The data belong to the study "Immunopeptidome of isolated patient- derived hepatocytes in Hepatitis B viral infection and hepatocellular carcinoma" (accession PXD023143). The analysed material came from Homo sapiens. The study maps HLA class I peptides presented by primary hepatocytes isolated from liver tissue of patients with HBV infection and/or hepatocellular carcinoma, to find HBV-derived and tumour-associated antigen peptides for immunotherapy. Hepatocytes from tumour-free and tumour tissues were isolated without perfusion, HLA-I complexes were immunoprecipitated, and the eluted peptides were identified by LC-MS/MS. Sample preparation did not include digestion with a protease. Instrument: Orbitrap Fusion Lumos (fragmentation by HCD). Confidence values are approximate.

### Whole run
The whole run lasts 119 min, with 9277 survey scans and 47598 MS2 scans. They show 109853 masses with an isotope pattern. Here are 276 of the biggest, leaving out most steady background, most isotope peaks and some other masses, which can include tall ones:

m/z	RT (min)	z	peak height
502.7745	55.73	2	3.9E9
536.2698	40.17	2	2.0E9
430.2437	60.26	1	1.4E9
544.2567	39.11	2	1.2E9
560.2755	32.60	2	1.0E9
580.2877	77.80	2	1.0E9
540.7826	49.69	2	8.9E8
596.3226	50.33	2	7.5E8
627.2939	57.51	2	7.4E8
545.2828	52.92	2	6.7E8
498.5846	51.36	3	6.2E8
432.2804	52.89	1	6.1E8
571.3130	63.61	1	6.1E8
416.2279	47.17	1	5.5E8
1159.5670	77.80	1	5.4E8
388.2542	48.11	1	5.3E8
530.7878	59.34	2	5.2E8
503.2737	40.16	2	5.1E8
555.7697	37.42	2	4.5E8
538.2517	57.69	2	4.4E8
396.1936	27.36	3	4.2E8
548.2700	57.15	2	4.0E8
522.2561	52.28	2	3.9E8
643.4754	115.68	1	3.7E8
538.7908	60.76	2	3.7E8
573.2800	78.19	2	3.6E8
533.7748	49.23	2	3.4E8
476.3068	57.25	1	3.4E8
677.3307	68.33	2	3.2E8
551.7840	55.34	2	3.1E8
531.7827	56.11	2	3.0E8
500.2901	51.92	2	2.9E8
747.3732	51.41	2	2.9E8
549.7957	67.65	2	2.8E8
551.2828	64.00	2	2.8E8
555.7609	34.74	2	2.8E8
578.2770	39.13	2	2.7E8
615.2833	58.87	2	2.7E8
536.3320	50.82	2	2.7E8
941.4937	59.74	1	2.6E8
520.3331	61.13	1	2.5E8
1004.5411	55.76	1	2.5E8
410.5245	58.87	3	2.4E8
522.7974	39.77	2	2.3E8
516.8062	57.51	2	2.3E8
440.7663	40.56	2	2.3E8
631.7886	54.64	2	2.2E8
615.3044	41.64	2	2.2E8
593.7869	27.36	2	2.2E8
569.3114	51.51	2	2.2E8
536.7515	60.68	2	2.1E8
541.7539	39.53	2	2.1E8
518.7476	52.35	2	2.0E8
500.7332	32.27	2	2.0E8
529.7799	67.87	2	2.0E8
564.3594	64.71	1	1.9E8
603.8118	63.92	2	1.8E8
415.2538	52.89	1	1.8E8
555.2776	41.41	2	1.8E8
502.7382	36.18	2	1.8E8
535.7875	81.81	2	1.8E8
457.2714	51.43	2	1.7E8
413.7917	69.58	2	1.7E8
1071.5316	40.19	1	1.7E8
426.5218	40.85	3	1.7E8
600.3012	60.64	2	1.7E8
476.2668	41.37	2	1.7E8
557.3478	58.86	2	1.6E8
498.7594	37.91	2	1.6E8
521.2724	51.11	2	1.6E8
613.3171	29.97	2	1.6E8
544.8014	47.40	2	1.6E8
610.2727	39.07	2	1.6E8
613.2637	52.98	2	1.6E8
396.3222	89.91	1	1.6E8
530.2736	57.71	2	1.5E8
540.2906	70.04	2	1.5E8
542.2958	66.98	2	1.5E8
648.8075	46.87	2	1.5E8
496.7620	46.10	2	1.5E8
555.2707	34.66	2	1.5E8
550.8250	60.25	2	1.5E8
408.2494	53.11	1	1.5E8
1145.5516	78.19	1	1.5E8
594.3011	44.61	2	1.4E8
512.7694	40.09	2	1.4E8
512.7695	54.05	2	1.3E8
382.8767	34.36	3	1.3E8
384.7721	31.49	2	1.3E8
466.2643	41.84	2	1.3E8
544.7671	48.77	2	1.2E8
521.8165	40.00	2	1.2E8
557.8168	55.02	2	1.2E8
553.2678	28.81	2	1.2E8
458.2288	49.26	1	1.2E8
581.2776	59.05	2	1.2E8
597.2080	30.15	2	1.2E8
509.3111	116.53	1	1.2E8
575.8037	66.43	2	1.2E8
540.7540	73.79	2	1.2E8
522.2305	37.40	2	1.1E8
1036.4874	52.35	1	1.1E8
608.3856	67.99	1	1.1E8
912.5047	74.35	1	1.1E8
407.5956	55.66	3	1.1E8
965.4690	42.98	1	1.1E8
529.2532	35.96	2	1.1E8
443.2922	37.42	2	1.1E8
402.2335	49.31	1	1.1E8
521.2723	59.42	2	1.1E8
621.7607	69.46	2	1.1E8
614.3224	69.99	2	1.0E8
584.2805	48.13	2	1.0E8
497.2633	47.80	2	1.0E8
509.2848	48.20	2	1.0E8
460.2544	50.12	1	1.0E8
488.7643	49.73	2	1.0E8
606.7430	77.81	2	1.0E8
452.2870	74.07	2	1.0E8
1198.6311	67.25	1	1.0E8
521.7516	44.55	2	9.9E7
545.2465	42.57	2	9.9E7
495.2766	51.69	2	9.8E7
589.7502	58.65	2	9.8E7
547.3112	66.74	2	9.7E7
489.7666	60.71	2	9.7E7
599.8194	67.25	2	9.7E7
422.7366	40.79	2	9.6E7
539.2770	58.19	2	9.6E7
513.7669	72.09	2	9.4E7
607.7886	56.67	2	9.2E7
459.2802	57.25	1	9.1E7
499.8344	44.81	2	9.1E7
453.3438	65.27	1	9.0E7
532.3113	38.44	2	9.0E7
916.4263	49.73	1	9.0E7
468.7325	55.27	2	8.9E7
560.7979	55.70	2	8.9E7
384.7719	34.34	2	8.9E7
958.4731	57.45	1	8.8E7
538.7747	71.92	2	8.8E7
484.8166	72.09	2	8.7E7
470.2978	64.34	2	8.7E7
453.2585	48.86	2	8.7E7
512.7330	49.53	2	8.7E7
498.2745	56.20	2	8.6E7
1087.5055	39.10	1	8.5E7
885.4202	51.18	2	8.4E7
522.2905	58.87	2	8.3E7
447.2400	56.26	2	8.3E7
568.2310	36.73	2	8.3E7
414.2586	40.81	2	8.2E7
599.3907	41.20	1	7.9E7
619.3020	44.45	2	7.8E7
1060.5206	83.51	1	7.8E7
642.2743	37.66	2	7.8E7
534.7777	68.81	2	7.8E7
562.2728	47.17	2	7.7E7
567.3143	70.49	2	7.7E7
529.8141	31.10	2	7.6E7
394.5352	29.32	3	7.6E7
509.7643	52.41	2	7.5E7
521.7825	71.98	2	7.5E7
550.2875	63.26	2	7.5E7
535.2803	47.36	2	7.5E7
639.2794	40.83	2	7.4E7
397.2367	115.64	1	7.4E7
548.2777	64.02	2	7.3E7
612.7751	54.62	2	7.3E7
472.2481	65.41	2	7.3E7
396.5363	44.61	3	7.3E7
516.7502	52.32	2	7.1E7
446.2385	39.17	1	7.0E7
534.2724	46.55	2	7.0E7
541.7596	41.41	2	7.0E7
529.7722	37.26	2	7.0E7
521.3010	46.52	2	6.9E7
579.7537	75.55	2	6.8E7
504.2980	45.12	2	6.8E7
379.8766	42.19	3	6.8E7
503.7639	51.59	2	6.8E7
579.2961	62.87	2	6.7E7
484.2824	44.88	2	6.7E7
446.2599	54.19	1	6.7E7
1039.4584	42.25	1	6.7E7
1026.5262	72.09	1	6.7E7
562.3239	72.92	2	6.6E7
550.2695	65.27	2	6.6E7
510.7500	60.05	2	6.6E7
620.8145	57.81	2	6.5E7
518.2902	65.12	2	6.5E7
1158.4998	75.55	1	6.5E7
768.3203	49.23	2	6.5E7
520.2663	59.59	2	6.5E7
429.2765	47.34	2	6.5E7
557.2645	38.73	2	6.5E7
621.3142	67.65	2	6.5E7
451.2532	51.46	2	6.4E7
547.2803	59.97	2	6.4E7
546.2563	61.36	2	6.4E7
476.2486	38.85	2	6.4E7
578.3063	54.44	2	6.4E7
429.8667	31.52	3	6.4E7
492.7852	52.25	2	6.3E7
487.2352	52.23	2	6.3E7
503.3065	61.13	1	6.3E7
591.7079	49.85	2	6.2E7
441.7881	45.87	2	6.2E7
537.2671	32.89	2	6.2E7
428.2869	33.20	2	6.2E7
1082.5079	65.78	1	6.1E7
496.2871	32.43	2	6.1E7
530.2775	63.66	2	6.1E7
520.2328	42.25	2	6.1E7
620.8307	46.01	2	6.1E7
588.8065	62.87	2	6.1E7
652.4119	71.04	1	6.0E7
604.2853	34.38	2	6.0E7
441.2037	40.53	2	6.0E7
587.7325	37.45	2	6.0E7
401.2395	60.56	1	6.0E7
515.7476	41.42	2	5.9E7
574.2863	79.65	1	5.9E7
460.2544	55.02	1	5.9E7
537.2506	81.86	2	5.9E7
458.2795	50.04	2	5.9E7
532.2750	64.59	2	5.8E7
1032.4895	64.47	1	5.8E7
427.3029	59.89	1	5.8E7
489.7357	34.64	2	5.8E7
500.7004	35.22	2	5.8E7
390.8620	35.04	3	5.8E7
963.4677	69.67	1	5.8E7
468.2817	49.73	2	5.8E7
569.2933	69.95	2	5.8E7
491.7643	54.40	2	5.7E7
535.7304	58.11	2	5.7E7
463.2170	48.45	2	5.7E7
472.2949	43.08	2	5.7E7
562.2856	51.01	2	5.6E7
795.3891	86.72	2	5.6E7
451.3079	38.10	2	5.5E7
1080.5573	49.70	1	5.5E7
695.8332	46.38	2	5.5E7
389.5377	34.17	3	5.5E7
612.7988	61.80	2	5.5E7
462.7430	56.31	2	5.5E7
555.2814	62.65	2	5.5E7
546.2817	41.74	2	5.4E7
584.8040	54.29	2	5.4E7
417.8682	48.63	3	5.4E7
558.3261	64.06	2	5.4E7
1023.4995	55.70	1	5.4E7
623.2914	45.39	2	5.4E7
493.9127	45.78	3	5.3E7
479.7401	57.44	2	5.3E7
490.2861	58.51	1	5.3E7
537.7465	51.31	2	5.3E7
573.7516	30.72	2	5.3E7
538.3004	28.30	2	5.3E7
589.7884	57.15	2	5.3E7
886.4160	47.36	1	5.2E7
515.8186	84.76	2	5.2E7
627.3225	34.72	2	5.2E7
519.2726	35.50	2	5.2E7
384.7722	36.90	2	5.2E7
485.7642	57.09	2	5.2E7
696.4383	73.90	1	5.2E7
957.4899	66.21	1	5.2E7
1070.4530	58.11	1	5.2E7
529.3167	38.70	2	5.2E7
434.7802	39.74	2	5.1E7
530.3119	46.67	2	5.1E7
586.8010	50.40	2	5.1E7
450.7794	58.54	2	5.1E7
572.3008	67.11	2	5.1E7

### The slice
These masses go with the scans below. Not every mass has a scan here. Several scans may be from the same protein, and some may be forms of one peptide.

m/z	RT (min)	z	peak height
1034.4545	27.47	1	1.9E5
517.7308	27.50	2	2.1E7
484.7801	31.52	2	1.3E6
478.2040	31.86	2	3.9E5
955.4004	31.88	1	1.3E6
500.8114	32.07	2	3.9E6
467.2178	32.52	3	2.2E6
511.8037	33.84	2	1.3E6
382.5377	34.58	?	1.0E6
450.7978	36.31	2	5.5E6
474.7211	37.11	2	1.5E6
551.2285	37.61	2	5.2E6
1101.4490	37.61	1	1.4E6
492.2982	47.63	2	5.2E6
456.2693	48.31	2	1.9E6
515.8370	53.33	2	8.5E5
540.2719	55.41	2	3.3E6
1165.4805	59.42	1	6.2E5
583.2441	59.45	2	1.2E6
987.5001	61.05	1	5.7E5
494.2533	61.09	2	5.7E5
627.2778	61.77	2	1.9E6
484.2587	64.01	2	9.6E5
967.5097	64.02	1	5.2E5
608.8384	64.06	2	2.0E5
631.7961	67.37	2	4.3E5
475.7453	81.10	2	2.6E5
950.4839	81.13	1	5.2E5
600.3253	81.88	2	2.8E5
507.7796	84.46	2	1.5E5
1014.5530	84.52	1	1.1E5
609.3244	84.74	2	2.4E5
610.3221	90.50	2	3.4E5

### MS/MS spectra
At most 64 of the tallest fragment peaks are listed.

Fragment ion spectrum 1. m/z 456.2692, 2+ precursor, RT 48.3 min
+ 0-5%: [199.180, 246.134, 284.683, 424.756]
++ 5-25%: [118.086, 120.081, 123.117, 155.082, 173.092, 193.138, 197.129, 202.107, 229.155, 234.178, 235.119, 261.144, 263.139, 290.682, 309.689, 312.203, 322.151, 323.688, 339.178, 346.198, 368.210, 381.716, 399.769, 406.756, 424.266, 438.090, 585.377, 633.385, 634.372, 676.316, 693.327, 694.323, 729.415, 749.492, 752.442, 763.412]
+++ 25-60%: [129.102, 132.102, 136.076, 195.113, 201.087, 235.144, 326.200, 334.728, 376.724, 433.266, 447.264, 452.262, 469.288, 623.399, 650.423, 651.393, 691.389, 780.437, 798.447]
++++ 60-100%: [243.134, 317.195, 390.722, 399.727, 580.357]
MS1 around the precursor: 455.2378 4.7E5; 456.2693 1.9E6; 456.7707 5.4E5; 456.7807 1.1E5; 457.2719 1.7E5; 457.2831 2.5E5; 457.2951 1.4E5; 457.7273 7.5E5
Peak assignments: 132.102 y1 +L, 261.144 y2 +E, 339.178 b3 +[Gln->pyro-Glu]-QAR, 452.262 b4 +L, 580.357 b5 +K, 290.682 b5++, 651.393 b6 +A, 326.200 b6++, 780.437 b7 +E, 390.722 b7++, 243.134 y2-H2O, 322.151 b3-NH3, 633.385 b6-H2O, 634.372 b6-NH3, 317.195 b6-H2O++, 763.412 b7-NH3, 381.716 b7-H2O++, 155.082 a2, 424.266 a4, 623.399 a6, 752.442 a7, 447.264 p-H2O++, 173.092 int AE-CO, 201.087 int AE
Best hit: [Gln->pyro-Glu]-QARLKAEL
How sure: fairly confident, 90%
Source protein: 28S rRNA (cytosine-C(5))-methyltransferase (NSUN5, Q96P11)

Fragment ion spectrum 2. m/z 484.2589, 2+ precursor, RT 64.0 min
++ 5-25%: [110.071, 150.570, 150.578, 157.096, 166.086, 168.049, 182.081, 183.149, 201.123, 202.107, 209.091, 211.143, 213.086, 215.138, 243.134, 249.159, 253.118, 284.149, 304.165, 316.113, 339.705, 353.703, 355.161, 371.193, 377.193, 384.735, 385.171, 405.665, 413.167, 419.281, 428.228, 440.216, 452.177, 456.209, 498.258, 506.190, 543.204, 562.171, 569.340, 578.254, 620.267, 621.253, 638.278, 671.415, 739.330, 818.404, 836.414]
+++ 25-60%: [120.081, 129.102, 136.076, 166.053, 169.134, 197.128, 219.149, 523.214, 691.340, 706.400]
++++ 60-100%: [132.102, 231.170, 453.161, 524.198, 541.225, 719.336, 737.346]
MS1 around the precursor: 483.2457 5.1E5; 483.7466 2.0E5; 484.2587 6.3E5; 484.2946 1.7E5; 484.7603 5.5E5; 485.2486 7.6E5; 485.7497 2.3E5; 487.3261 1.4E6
Peak assignments: 132.102 y1 +L, 231.170 y2 +V, 355.161 b3 +QPE, 541.225 b5 +DA, 638.278 b6 +P, 737.346 b7 +V, 836.414 b8 +V, 209.091 b2-NH3, 452.177 b4-H2O, 453.161 b4-NH3, 523.214 b5-H2O, 524.198 b5-NH3, 620.267 b6-H2O, 621.253 b6-NH3, 719.336 b7-H2O, 818.404 b8-H2O, 169.134 int PV-CO, 197.128 int PV, 316.113 int EDA, 413.167 int PEDA
Best hit: QPEDAPVVL
How sure: confident, 99%
Source protein: Probable serine carboxypeptidase CPVL (CPVL, Q9H3G5)

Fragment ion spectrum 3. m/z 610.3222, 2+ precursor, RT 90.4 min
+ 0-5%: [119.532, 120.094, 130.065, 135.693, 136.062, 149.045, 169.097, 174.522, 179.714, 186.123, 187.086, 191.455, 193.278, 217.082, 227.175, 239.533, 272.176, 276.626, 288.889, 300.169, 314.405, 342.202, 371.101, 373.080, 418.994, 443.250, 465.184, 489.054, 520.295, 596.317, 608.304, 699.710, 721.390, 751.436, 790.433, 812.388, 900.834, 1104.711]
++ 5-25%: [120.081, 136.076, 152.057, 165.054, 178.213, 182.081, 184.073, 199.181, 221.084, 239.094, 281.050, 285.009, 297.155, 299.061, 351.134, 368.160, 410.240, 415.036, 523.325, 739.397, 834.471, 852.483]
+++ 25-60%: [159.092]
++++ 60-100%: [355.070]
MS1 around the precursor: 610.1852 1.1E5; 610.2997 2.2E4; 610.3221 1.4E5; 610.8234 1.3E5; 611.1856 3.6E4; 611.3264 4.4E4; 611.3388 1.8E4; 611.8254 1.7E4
Peak assignments: 182.081 y1 +Y, 368.160 y2 +W, 227.175 b2 +LL, 342.202 b3 +D, 443.250 b4 +T, 739.397 b7 +PAQ, 852.483 b8 +L, 721.390 b7-H2O, 834.471 b8-H2O, 199.181 a2, 297.155 int PAQ, 410.240 int PAQL, 596.317 int PAQLW, 136.076 Imm-Y, 159.092 Imm-W
Best hit: LLDTPAQLWY
How sure: confident, 99%
Source protein: General transcription factor IIH subunit 4 (GTF2H4, Q92759)

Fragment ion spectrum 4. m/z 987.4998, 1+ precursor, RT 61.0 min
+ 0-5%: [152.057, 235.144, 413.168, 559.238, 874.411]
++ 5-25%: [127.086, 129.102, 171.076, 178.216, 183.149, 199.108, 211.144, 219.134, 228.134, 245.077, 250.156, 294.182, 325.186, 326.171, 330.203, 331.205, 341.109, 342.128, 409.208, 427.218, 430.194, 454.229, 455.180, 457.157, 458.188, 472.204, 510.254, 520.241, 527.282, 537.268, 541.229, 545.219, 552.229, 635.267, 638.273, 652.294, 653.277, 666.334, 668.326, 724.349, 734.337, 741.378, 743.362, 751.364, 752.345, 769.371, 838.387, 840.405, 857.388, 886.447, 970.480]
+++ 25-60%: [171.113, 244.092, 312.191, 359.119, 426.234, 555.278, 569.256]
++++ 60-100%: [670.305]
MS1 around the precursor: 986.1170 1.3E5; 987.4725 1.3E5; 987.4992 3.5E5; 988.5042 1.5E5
Peak assignments: 219.134 y2 +SL, 874.411 y8, 228.134 b2 +IN, 325.186 b3 +P, 454.229 b4 +E, 555.278 b5 +T, 670.305 b6 +D, 769.371 b7 +V, 857.388 y8-NH3, 537.268 b5-H2O, 652.294 b6-H2O, 653.277 b6-NH3, 751.364 b7-H2O, 752.345 b7-NH3, 838.387 b8-H2O, 426.234 a4, 527.282 a5, 741.378 a7, 970.480 p-NH3
Best hit: INPETDVSL
How sure: confident, 99%
Source protein: Testis-expressed protein 15 (TEX15, Q9BXT5)

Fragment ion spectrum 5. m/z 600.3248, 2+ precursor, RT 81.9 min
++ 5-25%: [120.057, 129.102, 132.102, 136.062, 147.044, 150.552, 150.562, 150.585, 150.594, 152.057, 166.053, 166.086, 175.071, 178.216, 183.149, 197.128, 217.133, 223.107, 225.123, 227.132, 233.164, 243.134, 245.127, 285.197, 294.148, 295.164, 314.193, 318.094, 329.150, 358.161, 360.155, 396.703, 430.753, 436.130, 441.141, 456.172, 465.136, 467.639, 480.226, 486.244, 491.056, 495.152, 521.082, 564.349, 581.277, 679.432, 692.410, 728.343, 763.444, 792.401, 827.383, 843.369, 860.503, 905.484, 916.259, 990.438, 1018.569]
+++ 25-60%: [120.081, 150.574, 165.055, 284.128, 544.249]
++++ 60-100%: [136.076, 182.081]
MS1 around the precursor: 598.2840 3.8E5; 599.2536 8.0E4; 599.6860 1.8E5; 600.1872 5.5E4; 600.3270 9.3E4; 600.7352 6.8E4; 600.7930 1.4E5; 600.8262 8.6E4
Peak assignments: 182.081 y1 +Y, 295.164 y2 +L, 564.349 y4 +RL, 692.410 y5 +Q, 763.444 y6 +A, 860.503 y7 +P, 430.753 y7++, 225.123 b2 +[Gln->pyro-Glu]-QL, 792.401 b7, 396.703 b7++, 905.484 b8 +L, 1018.569 b9 +L, 197.128 a2, 136.076 Imm-Y
Best hit: [Gln->pyro-Glu]-QLDPAQRLLY
How sure: confident, 99%
Source protein: Zinc finger protein 334 (ZNF334, Q9HCZ1)
Likely also present: LPFDFTWKM[Oxidation] [z=2] - 166.053 y1, 294.148 y2, 480.226 y3, 581.277 y4, 728.343 y5, 843.369 y6, 990.438 y7

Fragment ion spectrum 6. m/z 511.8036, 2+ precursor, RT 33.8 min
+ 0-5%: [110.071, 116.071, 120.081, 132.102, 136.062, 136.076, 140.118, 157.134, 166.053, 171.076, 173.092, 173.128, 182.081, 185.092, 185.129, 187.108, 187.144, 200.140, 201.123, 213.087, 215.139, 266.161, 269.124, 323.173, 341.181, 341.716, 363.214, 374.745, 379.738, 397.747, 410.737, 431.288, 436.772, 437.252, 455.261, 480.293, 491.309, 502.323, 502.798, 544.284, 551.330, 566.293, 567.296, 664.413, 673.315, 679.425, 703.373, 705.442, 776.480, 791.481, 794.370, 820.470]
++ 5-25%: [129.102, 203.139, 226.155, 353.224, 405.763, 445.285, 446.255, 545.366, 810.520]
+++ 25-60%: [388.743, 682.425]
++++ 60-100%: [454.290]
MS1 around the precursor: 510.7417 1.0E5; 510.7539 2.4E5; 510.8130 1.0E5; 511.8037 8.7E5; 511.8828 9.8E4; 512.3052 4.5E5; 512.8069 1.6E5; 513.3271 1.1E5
Peak assignments: 132.102 y1 +L, 203.139 y2 +A, 545.366 y5 +KTL, 682.425 y6 +H, 341.716 y6++, 810.520 y7 +K, 405.763 y7++, 454.290 y8++ +P, 213.087 b2 +DP, 341.181 b3 +K, 820.470 b7, 410.737 b7++, 446.255 b8++ +A, 185.129 y2-H2O, 664.413 y6-H2O, 445.285 y8-H2O++, 323.173 b3-H2O, 437.252 b8-H2O++, 185.092 a2, 502.798 p-H2O++, 187.144 int TL-CO, 215.139 int TL, 226.155 int PK, 266.161 int KH, 363.214 int PKH, 480.293 int HKTL, 491.309 int PKHK, 705.442 int PKHKTL, 110.071 Imm-H
Best hit: DPKHKTLAL
How sure: confident, 99%
Source protein: Histone acetyltransferase KAT2A (KAT2A, Q92830) (or a close relative)

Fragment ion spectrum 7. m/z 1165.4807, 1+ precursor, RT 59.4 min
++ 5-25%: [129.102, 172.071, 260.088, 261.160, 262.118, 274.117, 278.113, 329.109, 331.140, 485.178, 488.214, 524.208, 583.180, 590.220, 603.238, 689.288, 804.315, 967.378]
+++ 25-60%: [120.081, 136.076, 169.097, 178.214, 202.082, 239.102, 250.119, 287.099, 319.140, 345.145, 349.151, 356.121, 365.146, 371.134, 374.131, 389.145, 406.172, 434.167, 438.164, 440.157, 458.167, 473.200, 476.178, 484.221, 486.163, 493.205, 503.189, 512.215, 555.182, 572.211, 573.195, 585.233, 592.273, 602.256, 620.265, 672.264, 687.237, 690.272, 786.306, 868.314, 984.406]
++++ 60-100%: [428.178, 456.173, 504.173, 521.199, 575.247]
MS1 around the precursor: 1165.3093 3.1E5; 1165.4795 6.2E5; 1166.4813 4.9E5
Peak assignments: 345.145 y2 +YY, 473.200 b5, 620.265 b6 +F, 984.406 b9 +SNY, 456.173 b5-NH3, 602.256 b6-H2O, 603.238 b6-NH3, 689.288 b7-H2O, 690.272 b7-NH3, 804.315 b8-NH3, 967.378 b9-NH3, 592.273 a6, 260.088 int SDG, 287.099 int DGN, 319.140 int GNF, 331.140 int NFS-H2O, 349.151 int NFS, 365.146 int SNY, 374.131 int SDGN, 406.172 int GNFS, 434.167 int DGNF, 512.215 int FSNY, 120.081 Imm-F, 136.076 Imm-Y
Best hit: VSDGNFSNYY
How sure: fairly confident, 90%
Source protein: Terminal nucleotidyltransferase 5C (TENT5C, Q5VWP2)

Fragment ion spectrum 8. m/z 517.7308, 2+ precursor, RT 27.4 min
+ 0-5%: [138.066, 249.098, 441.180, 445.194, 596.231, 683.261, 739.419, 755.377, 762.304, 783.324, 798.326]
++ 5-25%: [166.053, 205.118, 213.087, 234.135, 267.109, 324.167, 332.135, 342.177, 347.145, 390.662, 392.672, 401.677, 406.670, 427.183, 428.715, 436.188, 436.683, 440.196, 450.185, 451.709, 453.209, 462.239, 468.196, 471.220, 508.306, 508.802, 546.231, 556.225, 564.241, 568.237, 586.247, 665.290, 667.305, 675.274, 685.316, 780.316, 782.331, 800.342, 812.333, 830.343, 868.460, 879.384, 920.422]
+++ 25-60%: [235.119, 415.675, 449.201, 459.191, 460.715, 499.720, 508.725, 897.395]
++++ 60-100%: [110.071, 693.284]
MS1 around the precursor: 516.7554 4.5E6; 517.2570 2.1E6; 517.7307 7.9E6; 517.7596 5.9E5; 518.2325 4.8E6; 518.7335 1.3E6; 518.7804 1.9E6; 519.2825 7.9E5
Peak assignments: 205.118 y2 +SV, 342.177 y3 +H, 471.220 y4 +E, 586.247 y5 +D, 685.316 y6 +V, 800.342 y7 +D, 897.395 y8 +P, 449.201 y8++, 235.119 b2 +HP, 564.241 b5 +DVD, 693.284 b6 +E, 347.145 b6++, 830.343 b7 +H, 415.675 b7++, 459.191 b8++ +S, 324.167 y3-H2O, 453.209 y4-H2O, 568.237 y5-H2O, 667.305 y6-H2O, 782.331 y7-H2O, 879.384 y8-H2O, 440.196 y8-H2O++, 332.135 b3-H2O, 546.231 b5-H2O, 675.274 b6-H2O, 812.333 b7-H2O, 406.670 b7-H2O++, 450.185 b8-H2O++, 665.290 a6, 508.725 p-H2O++, 213.087 int PD, 249.098 int EH-H2O, 267.109 int EH, 427.183 int PDVD, 556.225 int PDVDE, 110.071 Imm-H
Best hit: HPDVDEHSV
How sure: confident, 99%
Source protein: Filamin-B (FLNB, O75369)

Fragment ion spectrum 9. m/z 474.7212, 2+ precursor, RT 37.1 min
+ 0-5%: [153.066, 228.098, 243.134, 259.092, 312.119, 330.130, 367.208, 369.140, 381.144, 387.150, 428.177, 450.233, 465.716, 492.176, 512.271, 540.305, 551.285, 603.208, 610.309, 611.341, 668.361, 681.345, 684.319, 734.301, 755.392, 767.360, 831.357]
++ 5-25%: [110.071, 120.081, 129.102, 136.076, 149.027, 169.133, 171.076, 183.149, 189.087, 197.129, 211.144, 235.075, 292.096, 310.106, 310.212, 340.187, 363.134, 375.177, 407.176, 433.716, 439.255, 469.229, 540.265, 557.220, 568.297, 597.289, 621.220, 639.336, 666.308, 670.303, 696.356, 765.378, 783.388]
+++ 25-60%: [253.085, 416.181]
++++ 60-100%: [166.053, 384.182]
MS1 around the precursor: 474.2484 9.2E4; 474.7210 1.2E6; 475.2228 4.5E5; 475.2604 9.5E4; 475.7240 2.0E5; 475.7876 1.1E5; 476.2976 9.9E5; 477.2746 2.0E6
Peak assignments: 166.053 y1 +M[Oxidation], 253.085 y2 +S, 597.289 b6, 696.356 b7 +V, 783.388 b8 +S, 189.087 y2-CH4SO, 235.075 y2-H2O, 765.378 b8-H2O, 668.361 a7, 755.392 a8, 465.716 p-H2O++
Best hit: EALEGPVSM[Oxidation]
How sure: tentative, 60%
Source protein: CUB domain-containing protein 2 (CDCP2, Q5VXM1), if the peptide is right

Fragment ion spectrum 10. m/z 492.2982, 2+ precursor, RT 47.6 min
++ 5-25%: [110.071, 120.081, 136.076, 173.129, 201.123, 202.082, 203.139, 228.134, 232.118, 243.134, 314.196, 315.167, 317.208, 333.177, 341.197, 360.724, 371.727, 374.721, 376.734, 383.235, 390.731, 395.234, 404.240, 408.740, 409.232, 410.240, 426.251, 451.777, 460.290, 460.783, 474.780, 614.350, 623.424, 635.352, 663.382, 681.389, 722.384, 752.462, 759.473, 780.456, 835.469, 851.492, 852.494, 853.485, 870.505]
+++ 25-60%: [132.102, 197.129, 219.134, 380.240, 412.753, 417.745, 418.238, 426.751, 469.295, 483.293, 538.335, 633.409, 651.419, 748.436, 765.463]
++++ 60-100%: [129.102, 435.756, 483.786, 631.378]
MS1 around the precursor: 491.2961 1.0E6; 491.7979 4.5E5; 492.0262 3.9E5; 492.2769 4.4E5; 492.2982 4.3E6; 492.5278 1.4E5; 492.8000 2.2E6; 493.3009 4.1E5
Peak assignments: 132.102 y1 +I, 219.134 y2 +S, 333.177 y3 +N, 631.378 y6 +GKI, 759.473 y7 +K, 380.240 y7++, 410.240 b4, 538.335 b5 +K, 651.419 b6 +I, 765.463 b7 +N, 383.235 b7++, 852.494 b8 +S, 426.751 b8++, 201.123 y2-H2O, 315.167 y3-H2O, 614.350 y6-NH3, 371.727 y7-NH3++, 633.409 b6-H2O, 317.208 b6-H2O++, 748.436 b7-NH3, 374.721 b7-NH3++, 835.469 b8-NH3, 417.745 b8-H2O++, 418.238 b8-NH3++, 197.129 a2, 623.424 a6, 483.293 p-H2O++, 483.786 p-NH3++, 202.082 int NS, 228.134 int IN
Best hit: [Gln->pyro-Glu]-QIKGKINSI
How sure: confident, 99%
Source protein: Adenylyl cyclase-associated protein 1 (CAP1, Q01518)

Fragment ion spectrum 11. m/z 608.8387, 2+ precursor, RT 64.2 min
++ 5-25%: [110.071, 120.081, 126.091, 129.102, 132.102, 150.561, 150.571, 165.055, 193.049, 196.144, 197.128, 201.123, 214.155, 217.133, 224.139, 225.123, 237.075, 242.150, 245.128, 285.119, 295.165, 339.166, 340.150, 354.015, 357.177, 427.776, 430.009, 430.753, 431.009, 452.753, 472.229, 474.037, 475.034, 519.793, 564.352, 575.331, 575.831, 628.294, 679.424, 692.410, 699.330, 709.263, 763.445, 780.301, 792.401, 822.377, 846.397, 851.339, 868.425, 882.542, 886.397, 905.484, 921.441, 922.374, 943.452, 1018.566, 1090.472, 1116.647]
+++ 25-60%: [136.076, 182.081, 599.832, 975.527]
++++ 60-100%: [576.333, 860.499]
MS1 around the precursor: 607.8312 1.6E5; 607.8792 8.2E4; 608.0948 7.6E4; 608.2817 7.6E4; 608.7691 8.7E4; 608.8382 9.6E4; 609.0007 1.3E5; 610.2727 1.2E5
Relative to scan 5, this peptide measures about 17.03 Da heavier. The peaks in common include scan 5's y1, y2, y4, y5, y6, y7 and y7++. Moved by the same mass: that scan's b2 to 242.150.
Peak assignments: 182.081 y1 +Y, 295.165 y2 +L, 564.352 y4 +RL, 692.410 y5 +Q, 763.445 y6 +A, 860.499 y7 +P, 430.753 y7++, 975.527 y8 +D, 242.150 b2 +QL, 357.177 b3 +D, 224.139 b2-H2O, 225.123 b2-NH3, 339.166 b3-H2O, 340.150 b3-NH3, 792.401 b7-NH3, 905.484 b8-NH3, 452.753 b8-H2O++, 1018.566 b9-NH3, 214.155 a2, 599.832 p-H2O++, 679.424 int PAQRLL, 136.076 Imm-Y
Best hit: QLDPAQRLLY
How sure: confident, 99%
Source protein: Zinc finger protein 334 (ZNF334, Q9HCZ1)

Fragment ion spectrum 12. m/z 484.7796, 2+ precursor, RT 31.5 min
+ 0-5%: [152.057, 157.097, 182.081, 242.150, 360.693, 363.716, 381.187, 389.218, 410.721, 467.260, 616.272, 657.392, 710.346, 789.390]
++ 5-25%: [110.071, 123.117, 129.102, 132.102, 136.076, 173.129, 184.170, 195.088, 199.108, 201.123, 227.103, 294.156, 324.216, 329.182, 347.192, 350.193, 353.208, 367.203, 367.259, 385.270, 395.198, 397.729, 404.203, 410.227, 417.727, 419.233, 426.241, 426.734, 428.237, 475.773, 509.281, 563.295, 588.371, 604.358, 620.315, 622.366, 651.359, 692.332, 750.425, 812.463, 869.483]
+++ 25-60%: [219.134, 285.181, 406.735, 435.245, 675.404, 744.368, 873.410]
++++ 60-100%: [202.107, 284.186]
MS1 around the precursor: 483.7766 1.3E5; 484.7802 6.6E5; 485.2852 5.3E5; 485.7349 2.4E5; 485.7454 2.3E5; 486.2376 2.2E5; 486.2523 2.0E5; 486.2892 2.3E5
Peak assignments: 132.102 y1 +L, 219.134 y2 +S, 347.192 y3 +Q, 588.371 y5 +KL, 675.404 y6 +S, 812.463 y7 +H, 406.735 y7++, 869.483 y8 +G, 435.245 y8++, 157.097 b2 +VG, 294.156 b3 +H, 381.187 b4 +S, 509.281 b5 +K, 622.366 b6 +L, 750.425 b7 +Q, 419.233 b8++ +S, 201.123 y2-H2O, 329.182 y3-H2O, 657.392 y6-H2O, 397.729 y7-H2O++, 426.241 y8-H2O++, 426.734 y8-NH3++, 604.358 b6-H2O, 367.203 b7-NH3++, 410.227 b8-H2O++, 410.721 b8-NH3++, 129.102 a2, 475.773 p-H2O++, 195.088 int GH, 242.150 int LQ, 110.071 Imm-H
Best hit: VGHSKLQSL
How sure: confident, 99%
Source protein: Oxysterol-binding protein-related protein 11 (OSBPL11, Q9BXB4)

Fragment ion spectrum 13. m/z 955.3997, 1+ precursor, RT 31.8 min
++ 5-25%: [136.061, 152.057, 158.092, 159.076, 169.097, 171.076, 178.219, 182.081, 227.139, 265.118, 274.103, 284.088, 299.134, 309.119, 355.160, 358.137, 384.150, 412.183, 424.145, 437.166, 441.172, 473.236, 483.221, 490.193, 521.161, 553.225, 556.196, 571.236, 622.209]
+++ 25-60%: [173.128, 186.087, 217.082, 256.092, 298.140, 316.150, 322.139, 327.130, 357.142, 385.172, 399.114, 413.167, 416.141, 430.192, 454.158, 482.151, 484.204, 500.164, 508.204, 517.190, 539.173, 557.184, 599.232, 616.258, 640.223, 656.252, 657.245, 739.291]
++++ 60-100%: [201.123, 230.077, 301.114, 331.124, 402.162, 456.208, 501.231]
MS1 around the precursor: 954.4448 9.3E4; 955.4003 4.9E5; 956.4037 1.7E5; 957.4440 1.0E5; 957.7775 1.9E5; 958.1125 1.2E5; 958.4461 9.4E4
Peak assignments: 182.081 y1 +Y, 201.123 b2 +VT, 316.150 b3 +D, 430.192 b4 +N, 501.231 b5 +A, 616.258 b6 +D, 265.118 y2-H2O, 322.139 y3-H2O, 437.166 y4-H2O, 508.204 y5-H2O, 412.183 b4-H2O, 413.167 b4-NH3, 483.221 b5-H2O, 484.204 b5-NH3, 599.232 b6-NH3, 656.252 b7-NH3, 173.128 a2, 473.236 a5, 256.092 int DGT-H2O, 274.103 int DGT, 301.114 int DNA, 331.124 int TDN, 358.137 int NADG, 402.162 int TDNA, 416.141 int DNAD
Best hit: VTDNADGTY
How sure: confident, 99%
Source protein: Filamin-B (FLNB, O75369)

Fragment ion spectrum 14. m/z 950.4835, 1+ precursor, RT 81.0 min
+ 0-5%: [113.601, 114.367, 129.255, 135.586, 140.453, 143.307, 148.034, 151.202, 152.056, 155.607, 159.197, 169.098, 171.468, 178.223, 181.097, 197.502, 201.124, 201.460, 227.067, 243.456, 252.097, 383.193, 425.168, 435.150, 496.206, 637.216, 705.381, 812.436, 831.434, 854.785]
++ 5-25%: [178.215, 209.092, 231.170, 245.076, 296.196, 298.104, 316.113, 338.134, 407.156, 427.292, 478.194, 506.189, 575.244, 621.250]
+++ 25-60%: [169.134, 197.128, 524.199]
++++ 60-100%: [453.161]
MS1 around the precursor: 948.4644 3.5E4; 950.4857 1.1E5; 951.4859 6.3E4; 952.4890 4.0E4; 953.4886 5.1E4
Compared with scan 2, the neutral mass is about 17.03 Da lighter. Shared peaks include scan 2's y2. Moved by the same mass: that scan's b3 to 338.134, b5 to 524.199, b6 to 621.250.
Peak assignments: 231.170 y2 +VL, 427.292 y4 +PV, 209.092 b2 +[Gln->pyro-Glu]-QP, 338.134 b3 +E, 453.161 b4 +D, 524.199 b5 +A, 621.250 b6 +P, 435.150 b4-H2O, 506.189 b5-H2O, 181.097 a2, 425.168 a4, 496.206 a5, 169.098 int AP, 169.134 int PV-CO, 197.128 int PV, 227.067 int ED-H2O, 245.076 int ED, 296.196 int PVV, 298.104 int EDA-H2O, 316.113 int EDA, 383.193 int DAPV
Best hit: [Gln->pyro-Glu]-QPEDAPVVL
How sure: confident, 99%
Source protein: Probable serine carboxypeptidase CPVL (CPVL, Q9H3G5)

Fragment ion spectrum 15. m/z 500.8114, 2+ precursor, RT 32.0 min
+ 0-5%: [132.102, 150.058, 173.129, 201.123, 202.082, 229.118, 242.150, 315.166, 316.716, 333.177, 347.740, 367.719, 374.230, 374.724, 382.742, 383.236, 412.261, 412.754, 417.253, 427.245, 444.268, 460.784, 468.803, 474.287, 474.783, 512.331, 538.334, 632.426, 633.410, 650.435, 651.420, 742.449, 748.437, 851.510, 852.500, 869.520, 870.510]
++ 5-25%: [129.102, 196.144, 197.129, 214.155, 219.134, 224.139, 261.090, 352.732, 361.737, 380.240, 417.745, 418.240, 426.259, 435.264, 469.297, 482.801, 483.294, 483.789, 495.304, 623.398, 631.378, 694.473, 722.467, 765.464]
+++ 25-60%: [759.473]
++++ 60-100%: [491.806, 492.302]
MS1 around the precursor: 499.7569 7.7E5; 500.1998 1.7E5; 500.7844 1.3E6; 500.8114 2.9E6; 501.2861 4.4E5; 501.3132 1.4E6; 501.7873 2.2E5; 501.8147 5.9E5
Against scan 10, this peptide measures about 17.03 Da heavier. Recurring here: scan 10's y1, y2, y3, y6, y7 and y7++. Moved by the same mass, divided by the ion's charge: scan 10's b8 to 869.520, b8++ to 435.264.
Peak assignments: 132.102 y1 +I, 219.134 y2 +S, 333.177 y3 +N, 631.378 y6 +GKI, 759.473 y7 +K, 380.240 y7++, 242.150 b2 +QI, 869.520 b8, 435.264 b8++, 201.123 y2-H2O, 315.166 y3-H2O, 742.449 y7-NH3, 224.139 b2-H2O, 538.334 b5-NH3, 650.435 b6-H2O, 651.420 b6-NH3, 765.464 b7-NH3, 382.742 b7-H2O++, 383.236 b7-NH3++, 851.510 b8-H2O, 852.500 b8-NH3, 426.259 b8-H2O++, 214.155 a2, 491.806 p-H2O++, 492.302 p-NH3++, 202.082 int NS
Best hit: QIKGKINSI
How sure: confident, 99%
Source protein: Adenylyl cyclase-associated protein 1 (CAP1, Q01518)

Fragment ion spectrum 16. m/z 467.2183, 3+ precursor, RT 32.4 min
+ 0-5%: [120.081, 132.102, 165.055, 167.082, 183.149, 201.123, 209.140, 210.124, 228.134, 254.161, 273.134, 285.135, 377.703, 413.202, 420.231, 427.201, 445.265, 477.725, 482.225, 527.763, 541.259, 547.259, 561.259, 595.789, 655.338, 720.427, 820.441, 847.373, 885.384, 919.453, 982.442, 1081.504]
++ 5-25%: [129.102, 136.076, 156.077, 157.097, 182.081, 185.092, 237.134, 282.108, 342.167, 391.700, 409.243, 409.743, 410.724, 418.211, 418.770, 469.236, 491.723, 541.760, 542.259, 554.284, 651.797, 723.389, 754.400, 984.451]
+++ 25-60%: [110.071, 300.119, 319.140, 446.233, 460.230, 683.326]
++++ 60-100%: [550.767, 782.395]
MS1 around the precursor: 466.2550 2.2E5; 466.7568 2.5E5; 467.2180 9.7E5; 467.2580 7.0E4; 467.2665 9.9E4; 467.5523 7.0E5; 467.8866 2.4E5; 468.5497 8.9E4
Peak assignments: 182.081 y1 +Y, 319.140 y2 +H, 418.211 y3 +V, 847.373 y6 +YHE, 550.767 y8++ +PR, 651.797 y10++ +SD, 185.092 b2 +PS, 300.119 b3 +D, 427.201 b7++, 982.442 b8 +E, 491.723 b8++, 1081.504 b9 +V, 541.259 b9++, 541.760 y8-H2O++, 542.259 y8-NH3++, 167.082 b2-H2O, 282.108 b3-H2O, 157.097 a2, 209.140 int VH-CO, 237.134 int VH, 254.161 int PR, 554.284 int PRYH, 683.326 int PRYHE, 782.395 int PRYHEV, 110.071 Imm-H, 136.076 Imm-Y
Best hit: PSDPRYHEVHY
How sure: confident, 99%
Source protein: 28S rRNA (cytosine-C(5))-methyltransferase (NSUN5, Q96P11)

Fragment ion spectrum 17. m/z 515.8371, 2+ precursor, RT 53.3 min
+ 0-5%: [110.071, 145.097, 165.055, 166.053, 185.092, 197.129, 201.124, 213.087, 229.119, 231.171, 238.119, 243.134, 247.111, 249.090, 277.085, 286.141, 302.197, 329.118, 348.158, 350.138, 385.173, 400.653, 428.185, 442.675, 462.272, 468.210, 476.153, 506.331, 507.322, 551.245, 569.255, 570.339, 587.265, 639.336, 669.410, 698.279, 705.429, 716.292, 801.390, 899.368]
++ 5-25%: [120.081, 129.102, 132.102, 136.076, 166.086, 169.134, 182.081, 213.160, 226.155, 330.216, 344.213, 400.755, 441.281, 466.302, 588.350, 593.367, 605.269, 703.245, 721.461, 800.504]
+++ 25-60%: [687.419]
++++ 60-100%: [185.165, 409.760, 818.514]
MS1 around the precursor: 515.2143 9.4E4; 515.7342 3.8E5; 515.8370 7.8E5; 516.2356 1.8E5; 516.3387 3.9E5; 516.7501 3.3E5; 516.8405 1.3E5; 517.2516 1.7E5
Peak assignments: 132.102 y1 +L, 231.171 y2 +V, 506.331 y4 +KF, 593.367 y5 +S, 721.461 y6 +K, 818.514 y7 +P, 409.760 y7++, 466.302 y8++ +I, 213.160 b2 +VI, 800.504 b7, 400.755 b7++, 441.281 b8-H2O++, 185.165 a2, 507.322 p-NH3++, 226.155 int PK, 462.272 int SKFV, 588.350 int PKSKF, 687.419 int PKSKFV, 120.081 Imm-F
Best hit: VIPKSKFVL
How sure: confident, 99%
Source protein: Endoplasmic reticulum resident protein 29 (ERP29, P30040)

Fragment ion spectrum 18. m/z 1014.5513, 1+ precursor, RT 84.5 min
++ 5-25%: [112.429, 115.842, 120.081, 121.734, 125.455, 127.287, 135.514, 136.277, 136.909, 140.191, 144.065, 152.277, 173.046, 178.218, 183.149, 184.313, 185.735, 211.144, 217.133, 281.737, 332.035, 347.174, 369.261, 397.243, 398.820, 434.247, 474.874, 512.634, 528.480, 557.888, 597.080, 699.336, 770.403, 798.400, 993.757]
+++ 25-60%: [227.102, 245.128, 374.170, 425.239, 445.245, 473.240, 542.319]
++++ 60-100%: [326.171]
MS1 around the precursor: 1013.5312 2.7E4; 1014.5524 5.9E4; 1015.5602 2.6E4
Peak assignments: 542.319 y5, 245.128 b2 +FP, 374.170 b3 +E, 473.240 b4 +V, 699.336 b6 +PE, 798.400 b7 +V, 217.133 a2, 445.245 a4, 770.403 a7, 326.171 int PEV, 425.239 int VPEV, 120.081 Imm-F
Best hit: FPEVPEVVV
How sure: confident, 99%
Source protein: TGF-beta-activated kinase 1 and MAP3K7-binding protein 2 (TAB2, Q9NYJ8)

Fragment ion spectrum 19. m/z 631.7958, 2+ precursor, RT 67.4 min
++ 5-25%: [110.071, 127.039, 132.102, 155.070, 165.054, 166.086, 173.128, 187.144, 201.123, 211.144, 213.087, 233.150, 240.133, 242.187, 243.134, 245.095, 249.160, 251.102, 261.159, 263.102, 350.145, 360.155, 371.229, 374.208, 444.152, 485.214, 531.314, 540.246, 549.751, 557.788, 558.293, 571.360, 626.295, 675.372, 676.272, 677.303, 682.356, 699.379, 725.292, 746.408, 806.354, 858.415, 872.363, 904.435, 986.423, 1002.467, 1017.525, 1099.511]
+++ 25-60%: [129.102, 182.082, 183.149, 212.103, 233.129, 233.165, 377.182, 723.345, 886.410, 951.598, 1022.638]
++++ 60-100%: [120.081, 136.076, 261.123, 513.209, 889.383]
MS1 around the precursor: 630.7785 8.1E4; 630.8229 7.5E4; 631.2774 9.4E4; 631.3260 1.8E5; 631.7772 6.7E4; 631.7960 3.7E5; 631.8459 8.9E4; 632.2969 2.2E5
Peak assignments: 166.086 y1 +F, 377.182 y3 +PN, 540.246 y4 +Y, 677.303 y5 +H, 889.383 y7 +PD, 1002.467 y8 +I, 1099.511 y9 +P, 261.123 b2 +YP, 374.208 b3 +I, 723.345 b6 +PDH, 886.410 b7 +Y, 263.102 y2-NH3, 360.155 y3-NH3, 872.363 y7-NH3, 233.129 a2, 858.415 a7, 183.149 int PI-CO, 211.144 int PI, 212.103 int PN, 213.087 int PD, 350.145 int PDH, 513.209 int PDHY, 110.071 Imm-H, 120.081 Imm-F, 136.076 Imm-Y
Best hit: YPIPDHYPNF
How sure: confident, 99%
Source protein: Flavin-containing monooxygenase 5 (FMO5, P49326)

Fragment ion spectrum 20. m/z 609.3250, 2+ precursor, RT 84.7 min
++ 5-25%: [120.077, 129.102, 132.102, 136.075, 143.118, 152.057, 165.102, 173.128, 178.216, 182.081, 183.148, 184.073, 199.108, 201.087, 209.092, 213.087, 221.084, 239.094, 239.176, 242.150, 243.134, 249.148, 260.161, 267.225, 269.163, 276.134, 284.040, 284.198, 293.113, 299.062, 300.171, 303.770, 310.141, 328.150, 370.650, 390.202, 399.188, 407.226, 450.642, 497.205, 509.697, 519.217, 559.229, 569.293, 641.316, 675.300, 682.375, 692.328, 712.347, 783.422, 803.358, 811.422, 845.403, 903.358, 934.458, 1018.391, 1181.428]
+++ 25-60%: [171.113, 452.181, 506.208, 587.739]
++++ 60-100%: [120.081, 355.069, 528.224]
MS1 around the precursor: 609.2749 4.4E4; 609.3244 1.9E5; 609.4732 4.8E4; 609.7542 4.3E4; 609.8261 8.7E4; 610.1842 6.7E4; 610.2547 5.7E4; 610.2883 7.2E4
Peak assignments: 132.102 y1 +L, 260.161 y2 +Q, 407.226 y3 +F, 934.458 y8, 171.113 b2 +VA, 284.198 b3 +L, 682.375 b7, 811.422 b8 +E, 242.150 y2-H2O, 243.134 y2-NH3, 390.202 y3-NH3, 143.118 a2, 783.422 a8, 310.141 int PTE-H2O, 328.150 int PTE, 399.188 int PTEA, 675.300 int PTEAEF, 120.081 Imm-F
Best hit: VALPTEAEFQL
How sure: confident, 99%
Source protein: Terminal nucleotidyltransferase 5C (TENT5C, Q5VWP2)

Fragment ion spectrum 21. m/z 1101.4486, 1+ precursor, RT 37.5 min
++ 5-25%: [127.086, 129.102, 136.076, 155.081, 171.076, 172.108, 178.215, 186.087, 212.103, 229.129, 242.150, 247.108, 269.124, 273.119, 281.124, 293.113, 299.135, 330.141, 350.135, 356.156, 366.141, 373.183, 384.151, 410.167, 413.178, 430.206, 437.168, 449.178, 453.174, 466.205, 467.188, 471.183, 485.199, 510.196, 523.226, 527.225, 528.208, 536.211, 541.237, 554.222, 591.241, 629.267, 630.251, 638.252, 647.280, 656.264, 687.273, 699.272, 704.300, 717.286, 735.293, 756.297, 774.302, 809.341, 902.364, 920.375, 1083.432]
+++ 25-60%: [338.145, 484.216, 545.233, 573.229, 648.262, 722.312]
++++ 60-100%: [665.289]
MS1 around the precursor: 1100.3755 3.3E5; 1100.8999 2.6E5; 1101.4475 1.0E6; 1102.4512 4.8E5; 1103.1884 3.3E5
Peak assignments: 665.289 y7, 722.312 y8 +G, 437.168 b4, 591.241 b6 +PG, 648.262 b7 +G, 735.293 b8 +S, 920.375 b10 +GQ, 647.280 y7-H2O, 704.300 y8-H2O, 573.229 b6-H2O, 630.251 b7-H2O, 717.286 b8-H2O, 774.302 b9-H2O, 902.364 b10-H2O, 1083.432 p-H2O, 212.103 int GPG, 269.124 int GPGG, 273.119 int SGQ, 299.135 int PGGS, 330.141 int GSGQ, 356.156 int PGGSG, 484.216 int PGGSGQ, 136.076 Imm-Y
Best hit: YTDGPGGSGQY
How sure: confident, 99%
Source protein: Membrane-associated phosphatidylinositol transfer protein 1 (PITPNM1, O00562) (or a close relative)

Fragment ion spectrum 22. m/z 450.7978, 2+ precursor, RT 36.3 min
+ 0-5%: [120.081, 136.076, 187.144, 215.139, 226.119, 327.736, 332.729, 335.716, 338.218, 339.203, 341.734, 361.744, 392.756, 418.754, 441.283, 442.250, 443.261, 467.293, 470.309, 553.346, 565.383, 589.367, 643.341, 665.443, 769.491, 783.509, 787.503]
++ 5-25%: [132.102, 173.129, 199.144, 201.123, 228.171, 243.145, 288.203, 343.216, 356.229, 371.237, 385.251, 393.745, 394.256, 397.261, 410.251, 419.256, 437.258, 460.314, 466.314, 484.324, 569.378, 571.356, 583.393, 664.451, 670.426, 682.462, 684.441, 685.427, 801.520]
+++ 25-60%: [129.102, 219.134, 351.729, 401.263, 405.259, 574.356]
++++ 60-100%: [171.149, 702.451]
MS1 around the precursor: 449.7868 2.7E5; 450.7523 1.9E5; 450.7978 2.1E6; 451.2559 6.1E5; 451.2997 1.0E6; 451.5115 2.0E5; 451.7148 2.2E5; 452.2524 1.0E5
Peak assignments: 132.102 y1 +L, 219.134 y2 +S, 460.314 y4 +KI, 574.356 y5 +N, 702.451 y6 +K, 351.729 y6++, 801.520 y7 +V, 401.263 y7++, 199.144 b2 +VV, 441.283 b4 +KN, 569.378 b5 +K, 682.462 b6 +I, 341.734 b6++, 769.491 b7 +S, 385.251 b7++, 201.123 y2-H2O, 684.441 y6-H2O, 685.427 y6-NH3, 343.216 y6-NH3++, 783.509 y7-H2O, 664.451 b6-H2O, 332.729 b6-H2O++, 171.149 a2, 228.171 int VK, 243.145 int KN, 356.229 int NKI, 371.237 int KNK, 443.261 int NKIS, 470.309 int VKNK, 484.324 int KNKI
Best hit: VVKNKISL
How sure: confident, 99%
Source protein: Flavin-containing monooxygenase 5 (FMO5, P49326)

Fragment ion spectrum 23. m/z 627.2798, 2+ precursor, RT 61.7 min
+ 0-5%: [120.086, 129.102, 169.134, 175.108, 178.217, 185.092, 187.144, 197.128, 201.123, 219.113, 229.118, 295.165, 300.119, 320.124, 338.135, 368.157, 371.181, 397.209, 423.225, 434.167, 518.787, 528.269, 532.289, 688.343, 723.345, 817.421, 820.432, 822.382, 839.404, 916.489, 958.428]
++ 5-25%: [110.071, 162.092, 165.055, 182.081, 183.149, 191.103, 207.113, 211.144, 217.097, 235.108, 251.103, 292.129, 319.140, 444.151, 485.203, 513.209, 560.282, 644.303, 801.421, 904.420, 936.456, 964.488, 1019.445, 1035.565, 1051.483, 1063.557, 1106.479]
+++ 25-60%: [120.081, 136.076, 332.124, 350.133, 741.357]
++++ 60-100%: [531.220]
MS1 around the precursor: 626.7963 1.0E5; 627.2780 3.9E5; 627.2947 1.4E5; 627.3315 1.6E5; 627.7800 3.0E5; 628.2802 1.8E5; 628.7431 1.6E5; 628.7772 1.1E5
Peak assignments: 182.081 y1 +Y, 319.140 y2 +H, 434.167 y3 +D, 531.220 y4 +P, 644.303 y5 +I, 741.357 y6 +P, 371.181 y6++, 904.420 y7 +Y, 1019.445 y8 +D, 1106.479 y9 +S, 235.108 b2 +FS, 350.133 b3 +D, 513.209 y4-H2O, 217.097 b2-H2O, 332.124 b3-H2O, 207.113 a2, 183.149 int PI-CO, 211.144 int PI, 423.225 int PIPD, 560.282 int PIPDH, 110.071 Imm-H, 120.081 Imm-F, 136.076 Imm-Y
Best hit: FSDYPIPDHY
How sure: confident, 99%
Source protein: Flavin-containing monooxygenase 5 (FMO5, P49326)

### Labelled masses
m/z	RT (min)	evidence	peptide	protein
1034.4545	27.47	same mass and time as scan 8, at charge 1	HPDVDEHSV	FLNB
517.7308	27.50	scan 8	HPDVDEHSV	FLNB
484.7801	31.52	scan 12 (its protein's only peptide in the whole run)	VGHSKLQSL	OSBPL11 (rests on one peptide)
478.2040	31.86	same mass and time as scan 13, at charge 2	VTDNADGTY	FLNB
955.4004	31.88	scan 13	VTDNADGTY	FLNB
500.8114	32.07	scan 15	QIKGKINSI	CAP1
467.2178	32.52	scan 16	PSDPRYHEVHY	NSUN5
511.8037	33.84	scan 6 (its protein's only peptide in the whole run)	DPKHKTLAL	KAT2A (or a close relative) (rests on one peptide)
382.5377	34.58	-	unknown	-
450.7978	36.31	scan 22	VVKNKISL	FMO5
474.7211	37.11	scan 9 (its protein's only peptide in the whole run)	EALEGPVSM[Oxidation] (uncertain)	CDCP2, if the peptide is right (rests on one peptide)
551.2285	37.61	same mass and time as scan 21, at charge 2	YTDGPGGSGQY	PITPNM1 (or a close relative)
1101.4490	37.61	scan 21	YTDGPGGSGQY	PITPNM1 (or a close relative)
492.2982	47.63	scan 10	[Gln->pyro-Glu]-QIKGKINSI	CAP1
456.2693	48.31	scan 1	[Gln->pyro-Glu]-QARLKAEL	NSUN5
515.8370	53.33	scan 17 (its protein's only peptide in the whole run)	VIPKSKFVL	ERP29 (rests on one peptide)
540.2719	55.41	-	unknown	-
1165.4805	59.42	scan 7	VSDGNFSNYY	TENT5C
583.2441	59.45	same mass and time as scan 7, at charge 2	VSDGNFSNYY	TENT5C
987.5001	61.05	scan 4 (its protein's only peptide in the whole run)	INPETDVSL	TEX15 (rests on one peptide)
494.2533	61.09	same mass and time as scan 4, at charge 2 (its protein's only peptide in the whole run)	INPETDVSL	TEX15 (rests on one peptide)
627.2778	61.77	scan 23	FSDYPIPDHY	FMO5
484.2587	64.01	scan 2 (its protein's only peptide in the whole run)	QPEDAPVVL	CPVL (rests on one peptide)
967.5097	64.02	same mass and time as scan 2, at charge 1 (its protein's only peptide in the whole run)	QPEDAPVVL	CPVL (rests on one peptide)
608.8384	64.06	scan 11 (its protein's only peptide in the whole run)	QLDPAQRLLY	ZNF334 (rests on one peptide)
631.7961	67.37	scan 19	YPIPDHYPNF	FMO5
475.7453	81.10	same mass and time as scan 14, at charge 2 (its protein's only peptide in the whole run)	[Gln->pyro-Glu]-QPEDAPVVL	CPVL (rests on one peptide)
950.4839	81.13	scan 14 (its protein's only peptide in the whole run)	[Gln->pyro-Glu]-QPEDAPVVL	CPVL (rests on one peptide)
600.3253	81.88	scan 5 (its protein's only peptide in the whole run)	[Gln->pyro-Glu]-QLDPAQRLLY	ZNF334 (rests on one peptide)
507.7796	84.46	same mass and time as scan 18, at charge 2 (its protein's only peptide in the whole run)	FPEVPEVVV	TAB2 (rests on one peptide)
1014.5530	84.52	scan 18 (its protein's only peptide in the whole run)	FPEVPEVVV	TAB2 (rests on one peptide)
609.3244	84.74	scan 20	VALPTEAEFQL	TENT5C
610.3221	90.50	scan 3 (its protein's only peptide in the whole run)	LLDTPAQLWY	GTF2H4 (rests on one peptide)

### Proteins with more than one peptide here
- Scans 1 and 16: 2 peptides of 28S rRNA (cytosine-C(5))-methyltransferase (NSUN5, Q96P11). These scans cover residues 99-106 and 291-301 of its 429 residues.
- Scans 7 and 20: 2 peptides of Terminal nucleotidyltransferase 5C (TENT5C, Q5VWP2). These scans cover residues 97-107 and 363-372 of its 391 residues.
- Scans 8 and 13: 2 peptides of Filamin-B (FLNB, O75369). These scans cover residues 222-230 and 1282-1290 of its 2602 residues.
- Scans 19, 22 and 23: 3 peptides of Flavin-containing monooxygenase 5 (FMO5, P49326). These scans cover residues 70-82 and 345-352 of its 533 residues.